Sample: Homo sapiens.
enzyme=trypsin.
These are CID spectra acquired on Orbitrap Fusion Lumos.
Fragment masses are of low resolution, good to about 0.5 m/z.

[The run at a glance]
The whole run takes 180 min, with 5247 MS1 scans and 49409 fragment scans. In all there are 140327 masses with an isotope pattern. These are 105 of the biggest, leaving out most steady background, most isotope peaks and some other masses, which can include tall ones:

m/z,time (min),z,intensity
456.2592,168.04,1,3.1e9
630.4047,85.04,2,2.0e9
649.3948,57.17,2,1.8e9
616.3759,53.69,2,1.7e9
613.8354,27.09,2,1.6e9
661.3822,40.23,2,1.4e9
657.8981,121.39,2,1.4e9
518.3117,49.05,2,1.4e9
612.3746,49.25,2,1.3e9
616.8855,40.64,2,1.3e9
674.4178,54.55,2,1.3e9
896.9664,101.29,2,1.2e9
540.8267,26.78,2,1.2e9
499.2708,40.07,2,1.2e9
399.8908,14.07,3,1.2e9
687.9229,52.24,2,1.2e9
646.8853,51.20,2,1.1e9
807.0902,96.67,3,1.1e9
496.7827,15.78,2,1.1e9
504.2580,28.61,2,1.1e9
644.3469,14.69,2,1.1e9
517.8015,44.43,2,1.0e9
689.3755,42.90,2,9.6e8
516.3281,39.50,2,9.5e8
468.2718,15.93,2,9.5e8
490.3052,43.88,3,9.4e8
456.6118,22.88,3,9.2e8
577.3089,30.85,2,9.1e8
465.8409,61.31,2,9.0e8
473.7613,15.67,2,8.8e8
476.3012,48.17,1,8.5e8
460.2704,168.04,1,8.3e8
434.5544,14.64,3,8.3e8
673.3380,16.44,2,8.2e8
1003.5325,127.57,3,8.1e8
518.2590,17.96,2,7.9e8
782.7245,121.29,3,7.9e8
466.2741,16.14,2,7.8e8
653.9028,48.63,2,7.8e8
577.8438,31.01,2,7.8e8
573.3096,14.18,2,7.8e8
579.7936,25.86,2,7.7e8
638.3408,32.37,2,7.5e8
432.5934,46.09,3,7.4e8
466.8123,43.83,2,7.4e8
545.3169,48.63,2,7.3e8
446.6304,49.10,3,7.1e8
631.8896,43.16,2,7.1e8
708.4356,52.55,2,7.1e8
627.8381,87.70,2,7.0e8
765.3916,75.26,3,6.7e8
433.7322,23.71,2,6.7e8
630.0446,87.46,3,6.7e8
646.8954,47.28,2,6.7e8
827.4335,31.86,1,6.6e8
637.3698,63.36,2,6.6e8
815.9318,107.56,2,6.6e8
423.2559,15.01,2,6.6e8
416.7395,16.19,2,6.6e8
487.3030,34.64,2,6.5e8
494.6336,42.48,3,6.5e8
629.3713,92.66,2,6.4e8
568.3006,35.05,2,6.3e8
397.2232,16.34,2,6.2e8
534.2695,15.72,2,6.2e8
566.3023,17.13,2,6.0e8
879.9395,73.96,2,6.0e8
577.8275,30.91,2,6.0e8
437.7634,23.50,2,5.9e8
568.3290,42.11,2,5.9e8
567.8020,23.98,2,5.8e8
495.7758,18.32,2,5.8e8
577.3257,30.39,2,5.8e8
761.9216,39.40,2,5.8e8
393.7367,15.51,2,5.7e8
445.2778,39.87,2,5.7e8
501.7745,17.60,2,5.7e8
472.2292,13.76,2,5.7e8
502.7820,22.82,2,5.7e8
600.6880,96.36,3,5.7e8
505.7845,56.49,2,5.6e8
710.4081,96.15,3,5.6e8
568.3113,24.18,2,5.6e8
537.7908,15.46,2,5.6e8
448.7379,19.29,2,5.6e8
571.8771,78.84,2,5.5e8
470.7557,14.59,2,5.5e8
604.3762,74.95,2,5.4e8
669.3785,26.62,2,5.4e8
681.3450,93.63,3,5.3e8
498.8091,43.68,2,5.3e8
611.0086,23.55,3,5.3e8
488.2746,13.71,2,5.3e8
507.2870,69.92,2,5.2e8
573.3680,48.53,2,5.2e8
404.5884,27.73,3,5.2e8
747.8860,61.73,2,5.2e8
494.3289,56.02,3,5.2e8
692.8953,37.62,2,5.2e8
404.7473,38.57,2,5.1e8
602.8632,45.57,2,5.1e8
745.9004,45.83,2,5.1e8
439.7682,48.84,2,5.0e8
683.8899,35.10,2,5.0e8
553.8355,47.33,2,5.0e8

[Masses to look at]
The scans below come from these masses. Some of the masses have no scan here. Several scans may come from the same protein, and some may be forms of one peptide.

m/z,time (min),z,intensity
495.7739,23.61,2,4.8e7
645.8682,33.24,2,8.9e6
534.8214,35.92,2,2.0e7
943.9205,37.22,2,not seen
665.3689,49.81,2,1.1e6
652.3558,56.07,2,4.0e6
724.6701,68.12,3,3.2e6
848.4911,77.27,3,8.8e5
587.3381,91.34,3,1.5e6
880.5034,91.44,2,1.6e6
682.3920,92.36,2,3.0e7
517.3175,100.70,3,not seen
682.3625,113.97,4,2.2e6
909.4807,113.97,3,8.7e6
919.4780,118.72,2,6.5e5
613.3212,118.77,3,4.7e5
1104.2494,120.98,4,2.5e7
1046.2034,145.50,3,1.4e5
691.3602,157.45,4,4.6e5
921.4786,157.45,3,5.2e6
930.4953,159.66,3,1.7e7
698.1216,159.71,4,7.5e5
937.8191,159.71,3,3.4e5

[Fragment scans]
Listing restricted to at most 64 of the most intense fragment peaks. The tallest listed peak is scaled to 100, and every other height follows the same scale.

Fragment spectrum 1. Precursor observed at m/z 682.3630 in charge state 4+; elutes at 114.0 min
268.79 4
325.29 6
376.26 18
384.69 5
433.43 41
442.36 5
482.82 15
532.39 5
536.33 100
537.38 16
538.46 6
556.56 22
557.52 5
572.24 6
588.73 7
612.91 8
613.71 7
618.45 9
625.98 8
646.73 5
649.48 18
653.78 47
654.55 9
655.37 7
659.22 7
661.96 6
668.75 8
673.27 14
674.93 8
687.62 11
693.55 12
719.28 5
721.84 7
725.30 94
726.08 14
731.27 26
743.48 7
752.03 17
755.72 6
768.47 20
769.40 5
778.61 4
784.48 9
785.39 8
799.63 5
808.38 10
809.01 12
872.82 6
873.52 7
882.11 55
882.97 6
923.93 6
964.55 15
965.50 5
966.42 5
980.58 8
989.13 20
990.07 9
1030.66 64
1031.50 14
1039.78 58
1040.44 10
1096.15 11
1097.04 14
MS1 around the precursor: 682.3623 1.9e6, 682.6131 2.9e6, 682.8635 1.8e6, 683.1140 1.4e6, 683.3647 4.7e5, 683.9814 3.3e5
Peak annotations: 376.26 [y1]; 536.33 [y2]; 268.79 [y2 2+]; 649.48 [y3]; 325.29 [y3 2+]; 687.62 [y9 2+]; 752.03 [y10 2+]; 808.38 [y11 2+]; 882.11 [y12 2+]; 653.78 [y14 3+]; 442.36 [b2]; 768.47 [b5]; 433.43 [b6 2+]; 964.55 [b7]; 482.82 [b7 2+]; 556.56 [b8 2+]; 612.91 [b9 2+]; 989.13 [b15 2+]; 1039.78 [b16 2+]; 1096.15 [b17 2+]; 1030.66 [b16-H2O 2+]; 537.38 [y2 isotope]; 769.40 [b5 isotope]; 965.50 [b7 isotope]
Rank 1: (tmt)-VLPNDPVFLEPHEEMTLC(cam)K(tmt) - confident, 99%
Protein: Cyclin-H (CCNH, P51946)

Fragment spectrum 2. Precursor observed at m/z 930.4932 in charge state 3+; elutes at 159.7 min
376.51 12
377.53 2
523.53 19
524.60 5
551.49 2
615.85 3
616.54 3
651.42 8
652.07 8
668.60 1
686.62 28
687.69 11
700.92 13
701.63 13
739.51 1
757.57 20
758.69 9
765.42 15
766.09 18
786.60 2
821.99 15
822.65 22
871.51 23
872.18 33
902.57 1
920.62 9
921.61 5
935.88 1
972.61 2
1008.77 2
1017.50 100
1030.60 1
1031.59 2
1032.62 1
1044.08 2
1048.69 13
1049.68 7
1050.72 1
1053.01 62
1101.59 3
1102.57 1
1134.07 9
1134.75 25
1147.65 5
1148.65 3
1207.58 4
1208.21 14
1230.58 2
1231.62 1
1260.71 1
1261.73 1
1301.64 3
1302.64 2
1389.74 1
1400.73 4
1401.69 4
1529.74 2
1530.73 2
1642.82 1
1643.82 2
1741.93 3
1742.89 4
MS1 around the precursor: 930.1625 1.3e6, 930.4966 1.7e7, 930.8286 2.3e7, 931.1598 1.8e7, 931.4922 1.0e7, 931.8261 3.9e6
Peak annotations: 376.51 [y1]; 523.53 [y2]; 686.62 [y3]; 757.57 [y4]; 920.62 [y5]; 1048.69 [y6]; 1147.65 [y7]; 786.60 [b5]; 972.61 [b7]; 1101.59 [b8]; 1301.64 [b10]; 651.42 [b10 2+]; 1400.73 [b11]; 700.92 [b11 2+]; 765.42 [b12 2+]; 821.99 [b13 2+]; 1741.93 [b14]; 871.51 [b14 2+]; 1017.50 [b16 2+]; 1053.01 [b17 2+]; 1134.07 [b18 2+]; 1031.59 [y6-NH3]; 377.53 [y1 isotope]; 524.60 [y2 isotope]; 687.69 [y3 isotope]; 758.69 [y4 isotope]; 921.61 [y5 isotope]; 1032.62 [y6-NH3 isotope]; 1049.68 [y6 isotope]; 1102.57 [b8 isotope]; 1148.65 [y7 isotope]; 1302.64 [b10 isotope]; 1401.69 [b11 isotope]; 1742.89 [b14 isotope]
Rank 1: (tmt)-TVDLQDAEEAVELVQYAYFK(tmt) - confident, 99%
Protein: DNA replication licensing factor MCM3 (MCM3, P25205)

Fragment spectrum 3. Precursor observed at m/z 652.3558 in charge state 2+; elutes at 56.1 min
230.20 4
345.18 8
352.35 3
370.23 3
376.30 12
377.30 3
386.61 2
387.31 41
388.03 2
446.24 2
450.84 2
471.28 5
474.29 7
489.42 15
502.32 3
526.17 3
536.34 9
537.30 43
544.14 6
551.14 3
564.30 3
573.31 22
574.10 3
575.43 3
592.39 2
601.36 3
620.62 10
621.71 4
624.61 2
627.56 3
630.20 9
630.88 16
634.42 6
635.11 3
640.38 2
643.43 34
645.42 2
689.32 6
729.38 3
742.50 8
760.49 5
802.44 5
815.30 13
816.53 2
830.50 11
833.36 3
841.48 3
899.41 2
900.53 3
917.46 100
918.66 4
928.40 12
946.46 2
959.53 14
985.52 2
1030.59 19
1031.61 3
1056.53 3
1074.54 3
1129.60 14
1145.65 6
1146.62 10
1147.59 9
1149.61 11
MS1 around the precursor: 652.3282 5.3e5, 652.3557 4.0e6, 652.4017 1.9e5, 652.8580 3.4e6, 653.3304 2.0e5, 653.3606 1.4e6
Peak annotations: 387.31 [y3]; 502.32 [y4]; 729.38 [y6]; 830.50 [y7]; 959.53 [y8]; 345.18 [b1]; 474.29 [b2]; 575.43 [b3]; 689.32 [b4]; 802.44 [b5]; 917.46 [b6]; 1030.59 [b7]; 1129.60 [b8]; 370.23 [y3-NH3]; 899.41 [b6-H2O]; 900.53 [b6-NH3]; 446.24 [a2]; 643.43 [prec-H2O 2+]; 918.66 [b6 isotope]; 1031.61 [b7 isotope]
Rank 1: (tmt)-DETNLDLVR - confident, 99%
Protein: DNA repair endonuclease XPF (ERCC4, Q92889)

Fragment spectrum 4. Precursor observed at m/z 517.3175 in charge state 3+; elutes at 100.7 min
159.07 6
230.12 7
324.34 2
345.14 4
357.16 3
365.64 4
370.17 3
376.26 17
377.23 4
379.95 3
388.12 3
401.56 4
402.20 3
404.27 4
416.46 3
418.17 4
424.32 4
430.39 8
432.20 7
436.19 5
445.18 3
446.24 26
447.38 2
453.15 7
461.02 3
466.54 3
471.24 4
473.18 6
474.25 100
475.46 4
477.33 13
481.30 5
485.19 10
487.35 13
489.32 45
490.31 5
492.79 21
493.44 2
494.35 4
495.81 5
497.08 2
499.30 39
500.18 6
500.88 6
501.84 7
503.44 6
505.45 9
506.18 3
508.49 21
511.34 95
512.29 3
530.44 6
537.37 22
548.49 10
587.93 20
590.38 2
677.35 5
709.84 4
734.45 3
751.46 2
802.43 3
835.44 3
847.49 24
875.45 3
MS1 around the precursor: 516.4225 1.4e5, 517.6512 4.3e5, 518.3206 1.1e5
Peak annotations: 376.26 [y1]; 477.33 [y2]; 548.49 [y3]; 503.44 [b2]; 590.38 [b3]; 802.43 [b5]; 537.37 [b8 2+]; 587.93 [b9 2+]; 530.44 [y3-H2O]; 485.19 [b2-H2O]; 492.79 [b7-H2O 2+]; 511.34 [prec-H2O 3+]; 377.23 [y1 isotope]
Rank 1: (tmt)-C(cam)LSVISLATK(tmt) - confident, 99%
Protein: Wings apart-like protein homolog (WAPL, Q7Z5K2)

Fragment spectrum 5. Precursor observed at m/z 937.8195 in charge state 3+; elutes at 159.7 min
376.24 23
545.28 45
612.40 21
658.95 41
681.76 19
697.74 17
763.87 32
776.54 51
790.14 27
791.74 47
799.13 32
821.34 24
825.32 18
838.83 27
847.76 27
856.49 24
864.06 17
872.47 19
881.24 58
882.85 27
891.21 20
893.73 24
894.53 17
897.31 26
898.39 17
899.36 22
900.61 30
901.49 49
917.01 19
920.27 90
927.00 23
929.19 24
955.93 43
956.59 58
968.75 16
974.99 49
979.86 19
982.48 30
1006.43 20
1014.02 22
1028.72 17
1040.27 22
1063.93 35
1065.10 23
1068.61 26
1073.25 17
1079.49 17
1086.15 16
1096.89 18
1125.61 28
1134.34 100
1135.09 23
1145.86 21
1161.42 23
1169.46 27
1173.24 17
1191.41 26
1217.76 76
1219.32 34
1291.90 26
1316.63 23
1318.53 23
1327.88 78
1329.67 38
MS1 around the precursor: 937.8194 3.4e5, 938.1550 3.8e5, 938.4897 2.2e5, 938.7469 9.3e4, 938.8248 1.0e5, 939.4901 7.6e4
Peak annotations: nothing assigned
Rank 1: no reliable match

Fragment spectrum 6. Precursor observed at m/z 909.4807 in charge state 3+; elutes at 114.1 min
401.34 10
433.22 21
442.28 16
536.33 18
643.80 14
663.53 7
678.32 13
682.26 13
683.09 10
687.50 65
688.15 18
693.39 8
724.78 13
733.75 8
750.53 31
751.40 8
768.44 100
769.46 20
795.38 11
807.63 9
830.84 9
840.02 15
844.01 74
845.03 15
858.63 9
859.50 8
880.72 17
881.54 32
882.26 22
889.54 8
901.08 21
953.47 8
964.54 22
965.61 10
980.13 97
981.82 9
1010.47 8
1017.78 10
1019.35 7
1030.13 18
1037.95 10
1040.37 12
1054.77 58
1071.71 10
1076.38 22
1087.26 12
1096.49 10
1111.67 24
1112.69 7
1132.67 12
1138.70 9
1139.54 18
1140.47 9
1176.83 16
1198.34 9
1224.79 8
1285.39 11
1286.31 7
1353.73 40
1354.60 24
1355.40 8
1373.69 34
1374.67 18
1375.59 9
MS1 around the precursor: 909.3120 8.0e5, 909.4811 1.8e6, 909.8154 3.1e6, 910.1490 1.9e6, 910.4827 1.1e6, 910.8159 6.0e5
Same neutral mass as scan 1, at another charge and at about the same time. Shared peaks include scan 1's b2, b5, b7, y2, y9 2+ and y12 2+.
Peak annotations: 536.33 [y2]; 750.53 [y4]; 881.54 [y5]; 1010.47 [y6]; 1139.54 [y7]; 1373.69 [y9]; 687.50 [y9 2+]; 882.26 [y12 2+]; 980.13 [y14 2+]; 442.28 [b2]; 768.44 [b5]; 964.54 [b7]; 1111.67 [b8]; 1224.79 [b9]; 1353.73 [b10]; 1087.26 [b17-H2O 2+]; 769.46 [b5 isotope]; 965.61 [b7 isotope]; 1112.69 [b8 isotope]; 1140.47 [y7 isotope]; 1354.60 [b10 isotope]; 1374.67 [y9 isotope]
Rank 1: (tmt)-VLPNDPVFLEPHEEMTLC(cam)K(tmt) - confident, 99%
Protein: Cyclin-H (CCNH, P51946)

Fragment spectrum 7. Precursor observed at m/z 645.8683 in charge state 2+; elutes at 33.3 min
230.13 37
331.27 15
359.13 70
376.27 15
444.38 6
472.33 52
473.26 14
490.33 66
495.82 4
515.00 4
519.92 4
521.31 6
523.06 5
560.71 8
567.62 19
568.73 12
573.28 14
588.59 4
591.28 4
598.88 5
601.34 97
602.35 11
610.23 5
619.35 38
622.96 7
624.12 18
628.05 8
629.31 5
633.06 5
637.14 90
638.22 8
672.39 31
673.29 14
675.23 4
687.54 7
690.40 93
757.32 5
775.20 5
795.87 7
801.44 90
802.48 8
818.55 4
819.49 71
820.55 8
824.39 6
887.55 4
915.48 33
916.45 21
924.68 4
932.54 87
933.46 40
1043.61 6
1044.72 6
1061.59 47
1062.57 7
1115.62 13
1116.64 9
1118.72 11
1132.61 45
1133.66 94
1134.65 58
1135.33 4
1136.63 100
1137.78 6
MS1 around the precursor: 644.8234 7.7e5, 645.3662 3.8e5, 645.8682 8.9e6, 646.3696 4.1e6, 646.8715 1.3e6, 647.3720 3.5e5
Peak annotations: 376.27 [y1]; 490.33 [y2]; 619.35 [y3]; 690.40 [y4]; 819.49 [y5]; 932.54 [y6]; 359.13 [b1]; 472.33 [b2]; 601.34 [b3]; 672.39 [b4]; 801.44 [b5]; 915.48 [b6]; 331.27 [a1]; 444.38 [a2]; 573.28 [a3]; 887.55 [a6]; 637.14 [prec-H2O 2+]; 673.29 [b4 isotope]; 802.48 [b5 isotope]; 820.55 [y5 isotope]; 916.45 [b6 isotope]; 933.46 [y6 isotope]
Rank 1: (tmt)-EIEAENK(tmt) - confident, 99%
Protein: DNA repair endonuclease XPF (ERCC4, Q92889)

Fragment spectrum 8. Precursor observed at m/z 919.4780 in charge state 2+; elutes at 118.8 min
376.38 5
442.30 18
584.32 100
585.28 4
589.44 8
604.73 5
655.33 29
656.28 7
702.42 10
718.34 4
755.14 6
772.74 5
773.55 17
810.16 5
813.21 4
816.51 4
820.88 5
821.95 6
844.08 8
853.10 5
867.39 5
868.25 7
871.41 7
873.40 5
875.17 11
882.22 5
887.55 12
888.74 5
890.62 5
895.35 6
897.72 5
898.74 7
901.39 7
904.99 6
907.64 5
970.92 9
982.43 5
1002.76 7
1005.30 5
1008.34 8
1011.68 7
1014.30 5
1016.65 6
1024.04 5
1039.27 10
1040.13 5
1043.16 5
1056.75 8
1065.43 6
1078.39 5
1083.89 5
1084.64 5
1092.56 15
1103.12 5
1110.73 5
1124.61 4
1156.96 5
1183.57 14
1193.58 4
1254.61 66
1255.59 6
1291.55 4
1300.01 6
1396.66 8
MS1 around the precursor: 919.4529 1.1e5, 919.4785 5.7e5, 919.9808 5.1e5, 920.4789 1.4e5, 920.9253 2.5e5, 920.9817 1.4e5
Peak annotations: 584.32 [y5]; 655.33 [y6]; 1065.43 [y9]; 1396.66 [y12]; 442.30 [b2]; 589.44 [b3]; 702.42 [b4]; 773.55 [b5]; 1084.64 [b7]; 1183.57 [b8]; 1254.61 [b9]; 585.28 [y5 isotope]; 656.28 [y6 isotope]; 1255.59 [b9 isotope]
Rank 1: (tmt)-LVFLAC(cam)C(triox)VAPTNPR - probable, 90%
Protein: DNA replication licensing factor MCM6 (MCM6, Q14566)

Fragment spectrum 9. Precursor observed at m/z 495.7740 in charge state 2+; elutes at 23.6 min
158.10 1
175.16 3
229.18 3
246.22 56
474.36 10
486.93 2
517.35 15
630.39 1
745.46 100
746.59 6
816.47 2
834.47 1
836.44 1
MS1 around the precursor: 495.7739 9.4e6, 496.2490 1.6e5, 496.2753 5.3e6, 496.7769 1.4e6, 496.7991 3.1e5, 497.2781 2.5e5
Peak annotations: 175.16 [y1]; 246.22 [y2]; 474.36 [y4]; 517.35 [b3]; 630.39 [b4]; 745.46 [b5]; 816.47 [b6]; 158.10 [y1-NH3]; 229.18 [y2-NH3]; 486.93 [prec-H2O 2+]; 746.59 [b5 isotope]
Rank 1: (tmt)-ATDLDAR - confident, 98%
Protein: Neurogenic locus notch homolog protein 1 (NOTCH1, P46531)

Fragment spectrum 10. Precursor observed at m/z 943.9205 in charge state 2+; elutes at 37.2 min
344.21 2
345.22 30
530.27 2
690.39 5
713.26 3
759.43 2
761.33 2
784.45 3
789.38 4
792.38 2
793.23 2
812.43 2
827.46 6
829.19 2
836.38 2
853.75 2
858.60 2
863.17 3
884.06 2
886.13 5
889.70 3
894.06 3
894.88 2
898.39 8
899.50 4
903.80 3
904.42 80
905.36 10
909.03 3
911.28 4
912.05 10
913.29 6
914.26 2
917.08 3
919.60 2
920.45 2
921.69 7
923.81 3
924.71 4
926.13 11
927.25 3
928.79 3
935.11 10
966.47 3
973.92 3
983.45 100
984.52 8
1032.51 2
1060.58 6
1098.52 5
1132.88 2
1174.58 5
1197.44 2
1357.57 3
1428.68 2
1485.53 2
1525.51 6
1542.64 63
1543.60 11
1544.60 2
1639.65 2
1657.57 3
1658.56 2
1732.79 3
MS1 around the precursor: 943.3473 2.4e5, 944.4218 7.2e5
Peak annotations: 713.26 [y5]; 827.46 [y6]; 983.45 [y8]; 1098.52 [y9]; 1197.44 [y10]; 1357.57 [y11]; 1428.68 [y12]; 1542.64 [y14]; 345.22 [b1]; 530.27 [b4]; 690.39 [b5]; 789.38 [b6]; 904.42 [b7]; 1060.58 [b9]; 1174.58 [b10]; 966.47 [y8-NH3]; 761.33 [a6]; 1032.51 [a9]; 935.11 [prec-H2O 2+]; 905.36 [b7 isotope]; 984.52 [y8 isotope]; 1543.60 [y14 isotope]
Rank 1: (tmt)-N(deam)GGAC(cam)VDGVNTYNC(cam)R - confident, 99%
Protein: Neurogenic locus notch homolog protein 1 (NOTCH1, P46531)

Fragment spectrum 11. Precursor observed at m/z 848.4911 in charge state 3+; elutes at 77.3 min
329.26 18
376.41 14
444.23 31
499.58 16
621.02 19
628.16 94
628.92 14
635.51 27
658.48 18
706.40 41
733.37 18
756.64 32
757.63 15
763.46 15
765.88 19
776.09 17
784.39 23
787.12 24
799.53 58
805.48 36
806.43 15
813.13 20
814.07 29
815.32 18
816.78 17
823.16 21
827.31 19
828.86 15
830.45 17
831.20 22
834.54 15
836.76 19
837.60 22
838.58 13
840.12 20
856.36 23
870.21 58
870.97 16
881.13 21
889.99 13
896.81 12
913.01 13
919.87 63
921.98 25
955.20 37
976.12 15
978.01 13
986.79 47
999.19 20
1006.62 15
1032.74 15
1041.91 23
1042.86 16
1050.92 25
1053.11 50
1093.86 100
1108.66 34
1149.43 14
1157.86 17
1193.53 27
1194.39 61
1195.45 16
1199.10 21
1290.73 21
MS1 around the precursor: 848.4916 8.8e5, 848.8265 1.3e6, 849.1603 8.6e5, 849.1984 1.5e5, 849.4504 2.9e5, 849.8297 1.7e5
Peak annotations: 376.41 [y1]; 635.51 [y4]; 706.40 [y5]; 805.48 [y6]; 1032.74 [y8]; 986.79 [y14 2+]; 1050.92 [y15 2+]; 329.26 [b1]; 444.23 [b2]; 628.16 [b7 2+]; 756.64 [b9 2+]; 870.21 [b11 2+]; 919.87 [b12 2+]; 955.20 [b13 2+]; 806.43 [y6 isotope]
Rank 1: (tmt)-VDQPLK(tmt)DQENLVASTAK(tmt) - confident, 99%
Protein: Zinc finger and BTB domain-containing protein 11 (ZBTB11, O95625)

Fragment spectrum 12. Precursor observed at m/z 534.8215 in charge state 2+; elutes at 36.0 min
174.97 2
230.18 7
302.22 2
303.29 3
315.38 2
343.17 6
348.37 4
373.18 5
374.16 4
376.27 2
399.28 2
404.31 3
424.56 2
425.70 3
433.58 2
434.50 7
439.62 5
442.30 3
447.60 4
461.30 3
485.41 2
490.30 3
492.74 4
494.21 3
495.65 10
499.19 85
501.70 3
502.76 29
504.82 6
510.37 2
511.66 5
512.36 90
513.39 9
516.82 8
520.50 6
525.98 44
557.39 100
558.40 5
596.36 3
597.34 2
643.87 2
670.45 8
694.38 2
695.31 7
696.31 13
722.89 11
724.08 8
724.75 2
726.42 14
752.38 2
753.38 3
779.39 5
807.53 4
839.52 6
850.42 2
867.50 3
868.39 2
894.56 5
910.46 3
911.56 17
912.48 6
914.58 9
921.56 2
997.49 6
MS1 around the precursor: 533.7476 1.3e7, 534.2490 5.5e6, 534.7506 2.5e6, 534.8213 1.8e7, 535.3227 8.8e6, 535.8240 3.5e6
Peak annotations: 399.28 [y3]; 512.36 [y4]; 726.42 [y6]; 442.30 [b2]; 557.39 [b3]; 670.45 [b4]; 807.53 [b5]; 894.56 [b6]; 494.21 [y4-H2O]; 315.38 [a1]; 525.98 [prec-H2O 2+]; 513.39 [y4 isotope]; 558.40 [b3 isotope]
Rank 1: (tmt)-IVDLHSR - confident, 99%
Protein: DNA replication licensing factor MCM6 (MCM6, Q14566)

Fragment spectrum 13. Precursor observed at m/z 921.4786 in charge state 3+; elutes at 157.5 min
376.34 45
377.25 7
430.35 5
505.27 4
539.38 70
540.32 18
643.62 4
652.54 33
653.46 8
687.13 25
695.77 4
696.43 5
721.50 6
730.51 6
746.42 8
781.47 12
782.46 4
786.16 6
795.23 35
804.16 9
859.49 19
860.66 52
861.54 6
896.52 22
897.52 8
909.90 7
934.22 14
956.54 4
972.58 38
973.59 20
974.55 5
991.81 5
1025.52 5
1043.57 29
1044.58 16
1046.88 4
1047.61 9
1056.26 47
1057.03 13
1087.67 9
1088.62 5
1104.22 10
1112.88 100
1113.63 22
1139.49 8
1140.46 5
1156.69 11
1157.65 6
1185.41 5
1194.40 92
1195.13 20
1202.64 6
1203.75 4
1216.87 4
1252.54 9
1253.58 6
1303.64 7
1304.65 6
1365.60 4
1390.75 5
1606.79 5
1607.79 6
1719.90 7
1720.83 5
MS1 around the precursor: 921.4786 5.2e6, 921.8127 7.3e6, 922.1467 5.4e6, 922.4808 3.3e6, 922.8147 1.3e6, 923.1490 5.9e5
Peak annotations: 376.34 [y1]; 539.38 [y2]; 781.47 [y4]; 896.52 [y5]; 1043.57 [y6]; 1156.69 [y7]; 1216.87 [y19 2+]; 430.35 [b2]; 746.42 [b5]; 859.49 [b6]; 972.58 [b7]; 1087.67 [b8]; 1202.64 [b9]; 1303.64 [b10]; 1390.75 [b11]; 1606.79 [b13]; 804.16 [b13 2+]; 1719.90 [b14]; 860.66 [b14 2+]; 934.22 [b15 2+]; 1056.26 [b17 2+]; 1112.88 [b18 2+]; 1194.40 [b19 2+]; 1025.52 [y6-H2O]; 721.50 [y10-H2O 2+]; 795.23 [b13-H2O 2+]; 652.54 [y3 or b10 2+]; 687.13 [y9 2+ or b11-H2O 2+]; 377.25 [y1 isotope]; 540.32 [y2 isotope]; 782.46 [y4 isotope]; 897.52 [y5 isotope]; 973.59 [b7 isotope]; 1044.58 [y6 isotope]; 1088.62 [b8 isotope]; 1157.65 [y7 isotope]; 1203.75 [b9 isotope]; 1304.65 [b10 isotope]; 1607.79 [b13 isotope]; 1720.83 [b14 isotope]
Rank 1: (tmt)-TVANMLIDDTSSEIFDELYK(tmt) - confident, 99%
Protein: Tumor necrosis factor alpha-induced protein 8-like protein 3 (TNFAIP8L3, Q5GJ75)

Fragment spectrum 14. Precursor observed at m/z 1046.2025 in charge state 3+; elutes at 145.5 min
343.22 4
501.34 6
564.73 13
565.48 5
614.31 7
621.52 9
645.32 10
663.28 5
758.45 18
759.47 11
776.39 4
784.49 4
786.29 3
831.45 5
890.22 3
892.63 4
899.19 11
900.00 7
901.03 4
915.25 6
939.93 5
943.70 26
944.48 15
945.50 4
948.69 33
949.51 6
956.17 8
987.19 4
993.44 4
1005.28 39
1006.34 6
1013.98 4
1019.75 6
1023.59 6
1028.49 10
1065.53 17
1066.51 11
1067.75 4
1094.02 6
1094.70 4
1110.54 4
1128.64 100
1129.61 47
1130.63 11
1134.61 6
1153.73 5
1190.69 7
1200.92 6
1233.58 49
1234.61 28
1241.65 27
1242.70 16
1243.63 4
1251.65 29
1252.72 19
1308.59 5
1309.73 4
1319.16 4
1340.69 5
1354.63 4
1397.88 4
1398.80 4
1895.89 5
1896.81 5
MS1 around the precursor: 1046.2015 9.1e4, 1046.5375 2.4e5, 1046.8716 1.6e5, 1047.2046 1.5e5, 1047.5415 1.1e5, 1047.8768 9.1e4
Peak annotations: 343.22 [y3]; 501.34 [y5]; 614.31 [y6]; 784.49 [y8]; 944.48 [y9]; 1128.64 [y11]; 564.73 [y11 2+]; 1241.65 [y12]; 621.52 [y12 2+]; 1340.69 [y13]; 915.25 [y17 2+]; 943.70 [y18 2+]; 1065.53 [b7]; 1251.65 [b9]; 1308.59 [b10]; 899.19 [b14 2+]; 1895.89 [b15]; 948.69 [b15 2+]; 1005.28 [b16 2+]; 1397.88 [b24 2+]; 1110.54 [y11-H2O]; 1028.49 [y20-NH3 2+]; 1134.61 [b8-H2O]; 1153.73 [b9-H3PO4]; 1233.58 [b9-H2O]; 956.17 [b16-H3PO4 2+]; 945.50 [y9 isotope]; 1066.51 [b7 isotope]; 1129.61 [y11 isotope]; 1242.70 [y12 isotope]; 1252.72 [b9 isotope]; 1896.81 [b15 isotope]
Rank 1: (tmt)-QLANS(ph)LESVGPIDYVLPSC(cam)GIIASAPR - probable, 90%
Protein: Phosphatidylinositide phosphatase SAC2 (INPP5F, Q9Y2H2)

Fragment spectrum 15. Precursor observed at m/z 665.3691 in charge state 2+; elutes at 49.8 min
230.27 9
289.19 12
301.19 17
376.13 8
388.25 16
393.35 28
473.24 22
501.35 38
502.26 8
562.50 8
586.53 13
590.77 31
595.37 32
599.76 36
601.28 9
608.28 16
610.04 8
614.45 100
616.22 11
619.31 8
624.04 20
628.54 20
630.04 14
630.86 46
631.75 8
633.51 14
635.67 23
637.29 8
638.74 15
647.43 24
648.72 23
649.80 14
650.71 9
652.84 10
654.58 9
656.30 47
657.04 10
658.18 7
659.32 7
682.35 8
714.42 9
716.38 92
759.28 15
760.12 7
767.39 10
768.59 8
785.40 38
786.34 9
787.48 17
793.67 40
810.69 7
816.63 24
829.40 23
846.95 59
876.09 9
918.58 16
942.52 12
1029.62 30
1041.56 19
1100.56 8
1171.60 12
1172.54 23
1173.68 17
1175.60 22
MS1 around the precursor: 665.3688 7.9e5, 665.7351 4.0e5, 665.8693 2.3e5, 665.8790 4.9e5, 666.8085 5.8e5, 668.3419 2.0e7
Peak annotations: 289.19 [y3]; 619.31 [y7]; 716.38 [y8]; 829.40 [y9]; 942.52 [y10]; 1029.62 [y11]; 301.19 [b1]; 388.25 [b2]; 501.35 [b3]; 614.45 [b4]; 1041.56 [b9]; 601.28 [y7-H2O]; 586.53 [a4]; 656.30 [prec-H2O 2+]; 502.26 [b3 isotope]
Rank 1: (tmt)-ASLLPGGSEGGR - confident, 99%
Protein: Neurogenic locus notch homolog protein 1 (NOTCH1, P46531)

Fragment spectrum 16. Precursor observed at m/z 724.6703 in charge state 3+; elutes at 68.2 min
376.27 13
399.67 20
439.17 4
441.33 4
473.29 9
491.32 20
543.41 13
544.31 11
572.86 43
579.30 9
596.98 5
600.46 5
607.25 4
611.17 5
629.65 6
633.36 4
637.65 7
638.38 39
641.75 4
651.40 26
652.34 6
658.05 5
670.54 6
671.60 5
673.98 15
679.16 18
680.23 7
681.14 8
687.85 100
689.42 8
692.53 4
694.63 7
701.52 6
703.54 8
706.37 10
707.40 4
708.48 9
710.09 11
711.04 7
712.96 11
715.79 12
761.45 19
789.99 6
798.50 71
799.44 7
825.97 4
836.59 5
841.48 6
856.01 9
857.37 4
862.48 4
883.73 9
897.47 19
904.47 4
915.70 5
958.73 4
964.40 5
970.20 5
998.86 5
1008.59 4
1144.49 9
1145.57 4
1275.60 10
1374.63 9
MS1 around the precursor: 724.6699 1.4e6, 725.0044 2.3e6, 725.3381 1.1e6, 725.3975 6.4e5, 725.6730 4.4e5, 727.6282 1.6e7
Peak annotations: 376.27 [y1]; 491.32 [y2]; 651.40 [y3]; 798.50 [y4]; 399.67 [y4 2+]; 897.47 [y5]; 579.30 [y7 2+]; 543.41 [b3]; 600.46 [b4]; 1144.49 [b9]; 572.86 [b9 2+]; 1275.60 [b10]; 638.38 [b10 2+]; 1374.63 [b11]; 687.85 [b11 2+]; 761.45 [b12 2+]; 841.48 [b13 2+]; 473.29 [y2-H2O]; 633.36 [y3-H2O]; 652.34 [y3 isotope]; 799.44 [y4 isotope]; 1145.57 [b9 isotope]
Rank 1: (tmt)-SPEGEDGNEMVFC(cam)DK(tmt) - confident, 99%
Protein: E3 ubiquitin-protein ligase Jade-2 (JADE2, Q9NQC1)

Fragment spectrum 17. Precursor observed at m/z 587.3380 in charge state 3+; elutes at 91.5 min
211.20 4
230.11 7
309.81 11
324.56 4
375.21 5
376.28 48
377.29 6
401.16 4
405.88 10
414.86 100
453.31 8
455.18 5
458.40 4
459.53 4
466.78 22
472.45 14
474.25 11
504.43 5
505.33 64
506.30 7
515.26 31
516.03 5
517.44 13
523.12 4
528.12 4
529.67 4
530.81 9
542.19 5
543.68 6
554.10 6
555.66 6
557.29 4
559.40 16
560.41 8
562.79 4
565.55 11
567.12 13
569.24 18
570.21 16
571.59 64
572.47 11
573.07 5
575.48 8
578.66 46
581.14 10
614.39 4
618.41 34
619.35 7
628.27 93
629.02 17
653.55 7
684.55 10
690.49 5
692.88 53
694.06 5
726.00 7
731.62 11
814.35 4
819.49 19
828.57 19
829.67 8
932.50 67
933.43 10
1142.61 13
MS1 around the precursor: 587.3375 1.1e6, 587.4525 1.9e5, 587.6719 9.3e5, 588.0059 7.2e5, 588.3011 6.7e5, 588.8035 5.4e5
Peak annotations: 376.28 [y1]; 505.33 [y2]; 618.41 [y3]; 309.81 [y3 2+]; 731.62 [y4]; 828.57 [y5]; 414.86 [y5 2+]; 819.49 [b6]; 932.50 [b7]; 466.78 [b7 2+]; 515.26 [b8 2+]; 1142.61 [b9]; 628.27 [b10 2+]; 692.88 [b11 2+]; 562.79 [b9-H2O 2+]; 377.29 [y1 isotope]; 829.67 [y5 isotope]; 933.43 [b7 isotope]
Rank 1: (tmt)-QAMGSDLPIIEK(tmt) - confident, 99%
Protein: Phosphatidylinositide phosphatase SAC2 (INPP5F, Q9Y2H2)

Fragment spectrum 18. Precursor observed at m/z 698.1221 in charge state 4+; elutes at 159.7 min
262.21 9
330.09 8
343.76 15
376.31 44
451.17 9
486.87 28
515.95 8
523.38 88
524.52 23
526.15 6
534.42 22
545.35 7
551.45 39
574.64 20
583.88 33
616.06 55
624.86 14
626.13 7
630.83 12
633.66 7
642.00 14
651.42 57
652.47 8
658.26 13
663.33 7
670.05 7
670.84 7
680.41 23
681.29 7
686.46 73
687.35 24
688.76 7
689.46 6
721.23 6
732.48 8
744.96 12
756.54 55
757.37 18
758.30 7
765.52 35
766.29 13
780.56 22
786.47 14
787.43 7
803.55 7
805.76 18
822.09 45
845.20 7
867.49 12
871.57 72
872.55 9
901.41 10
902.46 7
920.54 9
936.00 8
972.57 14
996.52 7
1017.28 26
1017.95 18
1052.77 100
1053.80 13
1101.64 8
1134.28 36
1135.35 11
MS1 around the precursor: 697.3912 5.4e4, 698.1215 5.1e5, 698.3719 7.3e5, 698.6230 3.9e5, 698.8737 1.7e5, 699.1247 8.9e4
The same neutral mass as scan 2, at another charge and at about the same time. Shared peaks include scan 2's b14 2+, b16 2+, b17 2+, b18 2+, y1, y2, y3 and y5.
Peak annotations: 376.31 [y1]; 523.38 [y2]; 262.21 [y2 2+]; 686.46 [y3]; 343.76 [y3 2+]; 920.54 [y5]; 574.64 [y7 2+]; 630.83 [y8 2+]; 744.96 [y10 2+]; 780.56 [y11 2+]; 845.20 [y12 2+]; 545.35 [b3]; 658.26 [b4]; 786.47 [b5]; 901.41 [b6]; 972.57 [b7]; 1101.64 [b8]; 551.45 [b8 2+]; 616.06 [b9 2+]; 651.42 [b10 2+]; 765.52 [b12 2+]; 822.09 [b13 2+]; 871.57 [b14 2+]; 1017.28 [b16 2+]; 1052.77 [b17 2+]; 1134.28 [b18 2+]; 756.54 [b12-H2O 2+]; 524.52 [y2 isotope]; 687.35 [y3 isotope]; 787.43 [b5 isotope]
Rank 1: (tmt)-TVDLQDAEEAVELVQYAYFK(tmt) - confident, 99%
Protein: DNA replication licensing factor MCM3 (MCM3, P25205)

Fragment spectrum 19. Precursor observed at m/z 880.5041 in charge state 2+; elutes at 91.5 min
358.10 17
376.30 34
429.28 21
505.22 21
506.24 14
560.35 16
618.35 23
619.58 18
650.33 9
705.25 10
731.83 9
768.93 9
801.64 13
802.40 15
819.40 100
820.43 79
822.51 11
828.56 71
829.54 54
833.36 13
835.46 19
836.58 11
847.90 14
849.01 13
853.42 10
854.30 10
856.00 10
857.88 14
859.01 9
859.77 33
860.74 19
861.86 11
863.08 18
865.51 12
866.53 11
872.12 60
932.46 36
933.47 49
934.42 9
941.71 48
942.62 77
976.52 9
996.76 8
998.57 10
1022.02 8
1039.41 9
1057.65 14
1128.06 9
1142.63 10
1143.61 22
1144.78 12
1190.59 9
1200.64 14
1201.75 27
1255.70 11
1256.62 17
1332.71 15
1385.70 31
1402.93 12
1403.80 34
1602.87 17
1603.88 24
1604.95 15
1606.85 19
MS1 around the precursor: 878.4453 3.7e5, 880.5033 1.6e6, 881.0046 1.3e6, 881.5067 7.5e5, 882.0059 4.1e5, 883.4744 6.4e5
Same neutral mass as scan 17, at another charge and at about the same time. Shared peaks include that scan's b6, b7, b9, y1, y2, y3 and y5.
Peak annotations: 376.30 [y1]; 505.22 [y2]; 618.35 [y3]; 828.56 [y5]; 941.71 [y6]; 1143.61 [y8]; 1200.64 [y9]; 1402.93 [y11]; 358.10 [b1]; 429.28 [b2]; 560.35 [b3]; 819.40 [b6]; 932.46 [b7]; 1142.63 [b9]; 1255.70 [b10]; 802.40 [b6-NH3]; 1144.78 [y8 isotope]
Rank 1: (tmt)-QAMGSDLPIIEK(tmt) - confident, 99%
Protein: Phosphatidylinositide phosphatase SAC2 (INPP5F, Q9Y2H2)

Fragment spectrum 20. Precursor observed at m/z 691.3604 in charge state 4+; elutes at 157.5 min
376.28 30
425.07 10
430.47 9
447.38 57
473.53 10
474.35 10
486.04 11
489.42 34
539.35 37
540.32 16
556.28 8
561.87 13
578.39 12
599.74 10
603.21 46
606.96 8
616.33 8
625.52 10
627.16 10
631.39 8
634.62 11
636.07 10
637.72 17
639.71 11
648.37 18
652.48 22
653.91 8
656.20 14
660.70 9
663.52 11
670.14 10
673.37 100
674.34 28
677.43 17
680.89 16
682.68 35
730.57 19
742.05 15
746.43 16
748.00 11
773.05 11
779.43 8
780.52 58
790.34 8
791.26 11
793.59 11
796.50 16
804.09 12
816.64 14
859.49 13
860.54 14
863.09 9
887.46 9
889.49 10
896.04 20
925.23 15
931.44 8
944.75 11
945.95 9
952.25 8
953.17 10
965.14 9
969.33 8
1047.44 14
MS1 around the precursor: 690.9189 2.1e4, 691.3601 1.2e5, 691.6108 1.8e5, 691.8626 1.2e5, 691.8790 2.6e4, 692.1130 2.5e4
The same neutral mass as scan 13, at another charge and at about the same time. The peaks in common include scan 13's b5, b6, b13 2+, b14 2+, y1 and y2.
Peak annotations: 376.28 [y1]; 539.35 [y2]; 652.48 [y3]; 896.04 [y13 2+]; 746.43 [b5]; 859.49 [b6]; 804.09 [b13 2+]; 860.54 [b14 2+]; 730.57 [y10 2+ or b12-H2O 2+]; 540.32 [y2 isotope]
Rank 1: (tmt)-TVANMLIDDTSSEIFDELYK(tmt) - confident, 99%
Protein: Tumor necrosis factor alpha-induced protein 8-like protein 3 (TNFAIP8L3, Q5GJ75)

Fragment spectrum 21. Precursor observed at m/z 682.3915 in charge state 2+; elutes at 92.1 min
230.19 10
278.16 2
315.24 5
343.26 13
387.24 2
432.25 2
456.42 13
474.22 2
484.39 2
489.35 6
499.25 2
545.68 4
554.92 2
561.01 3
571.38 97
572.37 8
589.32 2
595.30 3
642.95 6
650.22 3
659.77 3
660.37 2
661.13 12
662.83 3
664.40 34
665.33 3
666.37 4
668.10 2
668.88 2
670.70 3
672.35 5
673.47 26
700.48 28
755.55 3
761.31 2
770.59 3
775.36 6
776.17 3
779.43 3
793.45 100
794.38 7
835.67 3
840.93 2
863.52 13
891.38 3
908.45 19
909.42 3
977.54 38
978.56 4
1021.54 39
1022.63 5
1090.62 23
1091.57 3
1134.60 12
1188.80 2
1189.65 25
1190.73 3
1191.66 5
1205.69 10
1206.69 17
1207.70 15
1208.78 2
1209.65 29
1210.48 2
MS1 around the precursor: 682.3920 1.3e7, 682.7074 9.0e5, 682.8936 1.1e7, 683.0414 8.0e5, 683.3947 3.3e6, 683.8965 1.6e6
Peak annotations: 387.24 [y3]; 664.40 [y5]; 793.45 [y6]; 908.45 [y7]; 1021.54 [y8]; 343.26 [b1]; 456.42 [b2]; 571.38 [b3]; 700.48 [b4]; 863.52 [b5]; 977.54 [b6]; 1090.62 [b7]; 1189.65 [b8]; 484.39 [y4-NH3]; 775.36 [y6-H2O]; 891.38 [y7-NH3]; 315.24 [a1]; 673.47 [prec-H2O 2+]; 572.37 [b3 isotope]; 665.33 [y5 isotope]; 776.17 [y6-H2O isotope]; 794.38 [y6 isotope]; 909.42 [y7 isotope]; 978.56 [b6 isotope]; 1022.63 [y8 isotope]; 1091.57 [b7 isotope]; 1190.73 [b8 isotope]
Rank 1: (tmt)-LLDEYNLVR - confident, 99%
Protein: Neurogenic locus notch homolog protein 1 (NOTCH1, P46531)

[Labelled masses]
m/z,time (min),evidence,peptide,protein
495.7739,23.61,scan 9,(tmt)-ATDLDAR,NOTCH1
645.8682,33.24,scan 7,(tmt)-EIEAENK(tmt),ERCC4
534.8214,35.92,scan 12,(tmt)-IVDLHSR,MCM6
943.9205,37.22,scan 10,(tmt)-N(deam)GGAC(cam)VDGVNTYNC(cam)R,NOTCH1
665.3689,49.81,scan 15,(tmt)-ASLLPGGSEGGR,NOTCH1
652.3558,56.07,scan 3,(tmt)-DETNLDLVR,ERCC4
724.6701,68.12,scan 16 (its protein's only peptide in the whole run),(tmt)-SPEGEDGNEMVFC(cam)DK(tmt),JADE2 (rests on one peptide)
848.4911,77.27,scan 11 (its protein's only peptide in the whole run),(tmt)-VDQPLK(tmt)DQENLVASTAK(tmt),ZBTB11 (rests on one peptide)
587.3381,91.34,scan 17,(tmt)-QAMGSDLPIIEK(tmt),INPP5F
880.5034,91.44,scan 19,(tmt)-QAMGSDLPIIEK(tmt),INPP5F
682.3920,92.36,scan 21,(tmt)-LLDEYNLVR,NOTCH1
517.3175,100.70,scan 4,(tmt)-C(cam)LSVISLATK(tmt),WAPL
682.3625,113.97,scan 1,(tmt)-VLPNDPVFLEPHEEMTLC(cam)K(tmt),CCNH
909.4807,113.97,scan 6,(tmt)-VLPNDPVFLEPHEEMTLC(cam)K(tmt),CCNH
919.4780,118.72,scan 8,(tmt)-LVFLAC(cam)C(triox)VAPTNPR,MCM6
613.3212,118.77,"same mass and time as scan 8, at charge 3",(tmt)-LVFLAC(cam)C(triox)VAPTNPR,MCM6
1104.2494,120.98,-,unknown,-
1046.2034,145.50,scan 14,(tmt)-QLANS(ph)LESVGPIDYVLPSC(cam)GIIASAPR,INPP5F
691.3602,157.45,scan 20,(tmt)-TVANMLIDDTSSEIFDELYK(tmt),TNFAIP8L3
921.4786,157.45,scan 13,(tmt)-TVANMLIDDTSSEIFDELYK(tmt),TNFAIP8L3
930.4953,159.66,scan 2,(tmt)-TVDLQDAEEAVELVQYAYFK(tmt),MCM3
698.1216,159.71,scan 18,(tmt)-TVDLQDAEEAVELVQYAYFK(tmt),MCM3
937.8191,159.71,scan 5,unknown,-

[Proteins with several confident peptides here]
- Scans 3 and 7: 2 peptides of DNA repair endonuclease XPF (ERCC4, Q92889). These scans cover residues 390-396 and 650-658 of its 916 residues.
- Scans 8 and 12: 2 peptides of DNA replication licensing factor MCM6 (MCM6, Q14566). These scans cover residues 296-309 and 552-558 of its 821 residues.
- Scans 9, 10, 15 and 21: 4 peptides of Neurogenic locus notch homolog protein 1 (NOTCH1, P46531). These scans cover residues 268-282, 1650-1661, 1985-1991 and 2112-2120 of its 2555 residues.
- Scans 14, 17 and 19: 2 peptides of Phosphatidylinositide phosphatase SAC2 (INPP5F, Q9Y2H2). These scans cover residues 735-746 and 874-900 of its 1132 residues.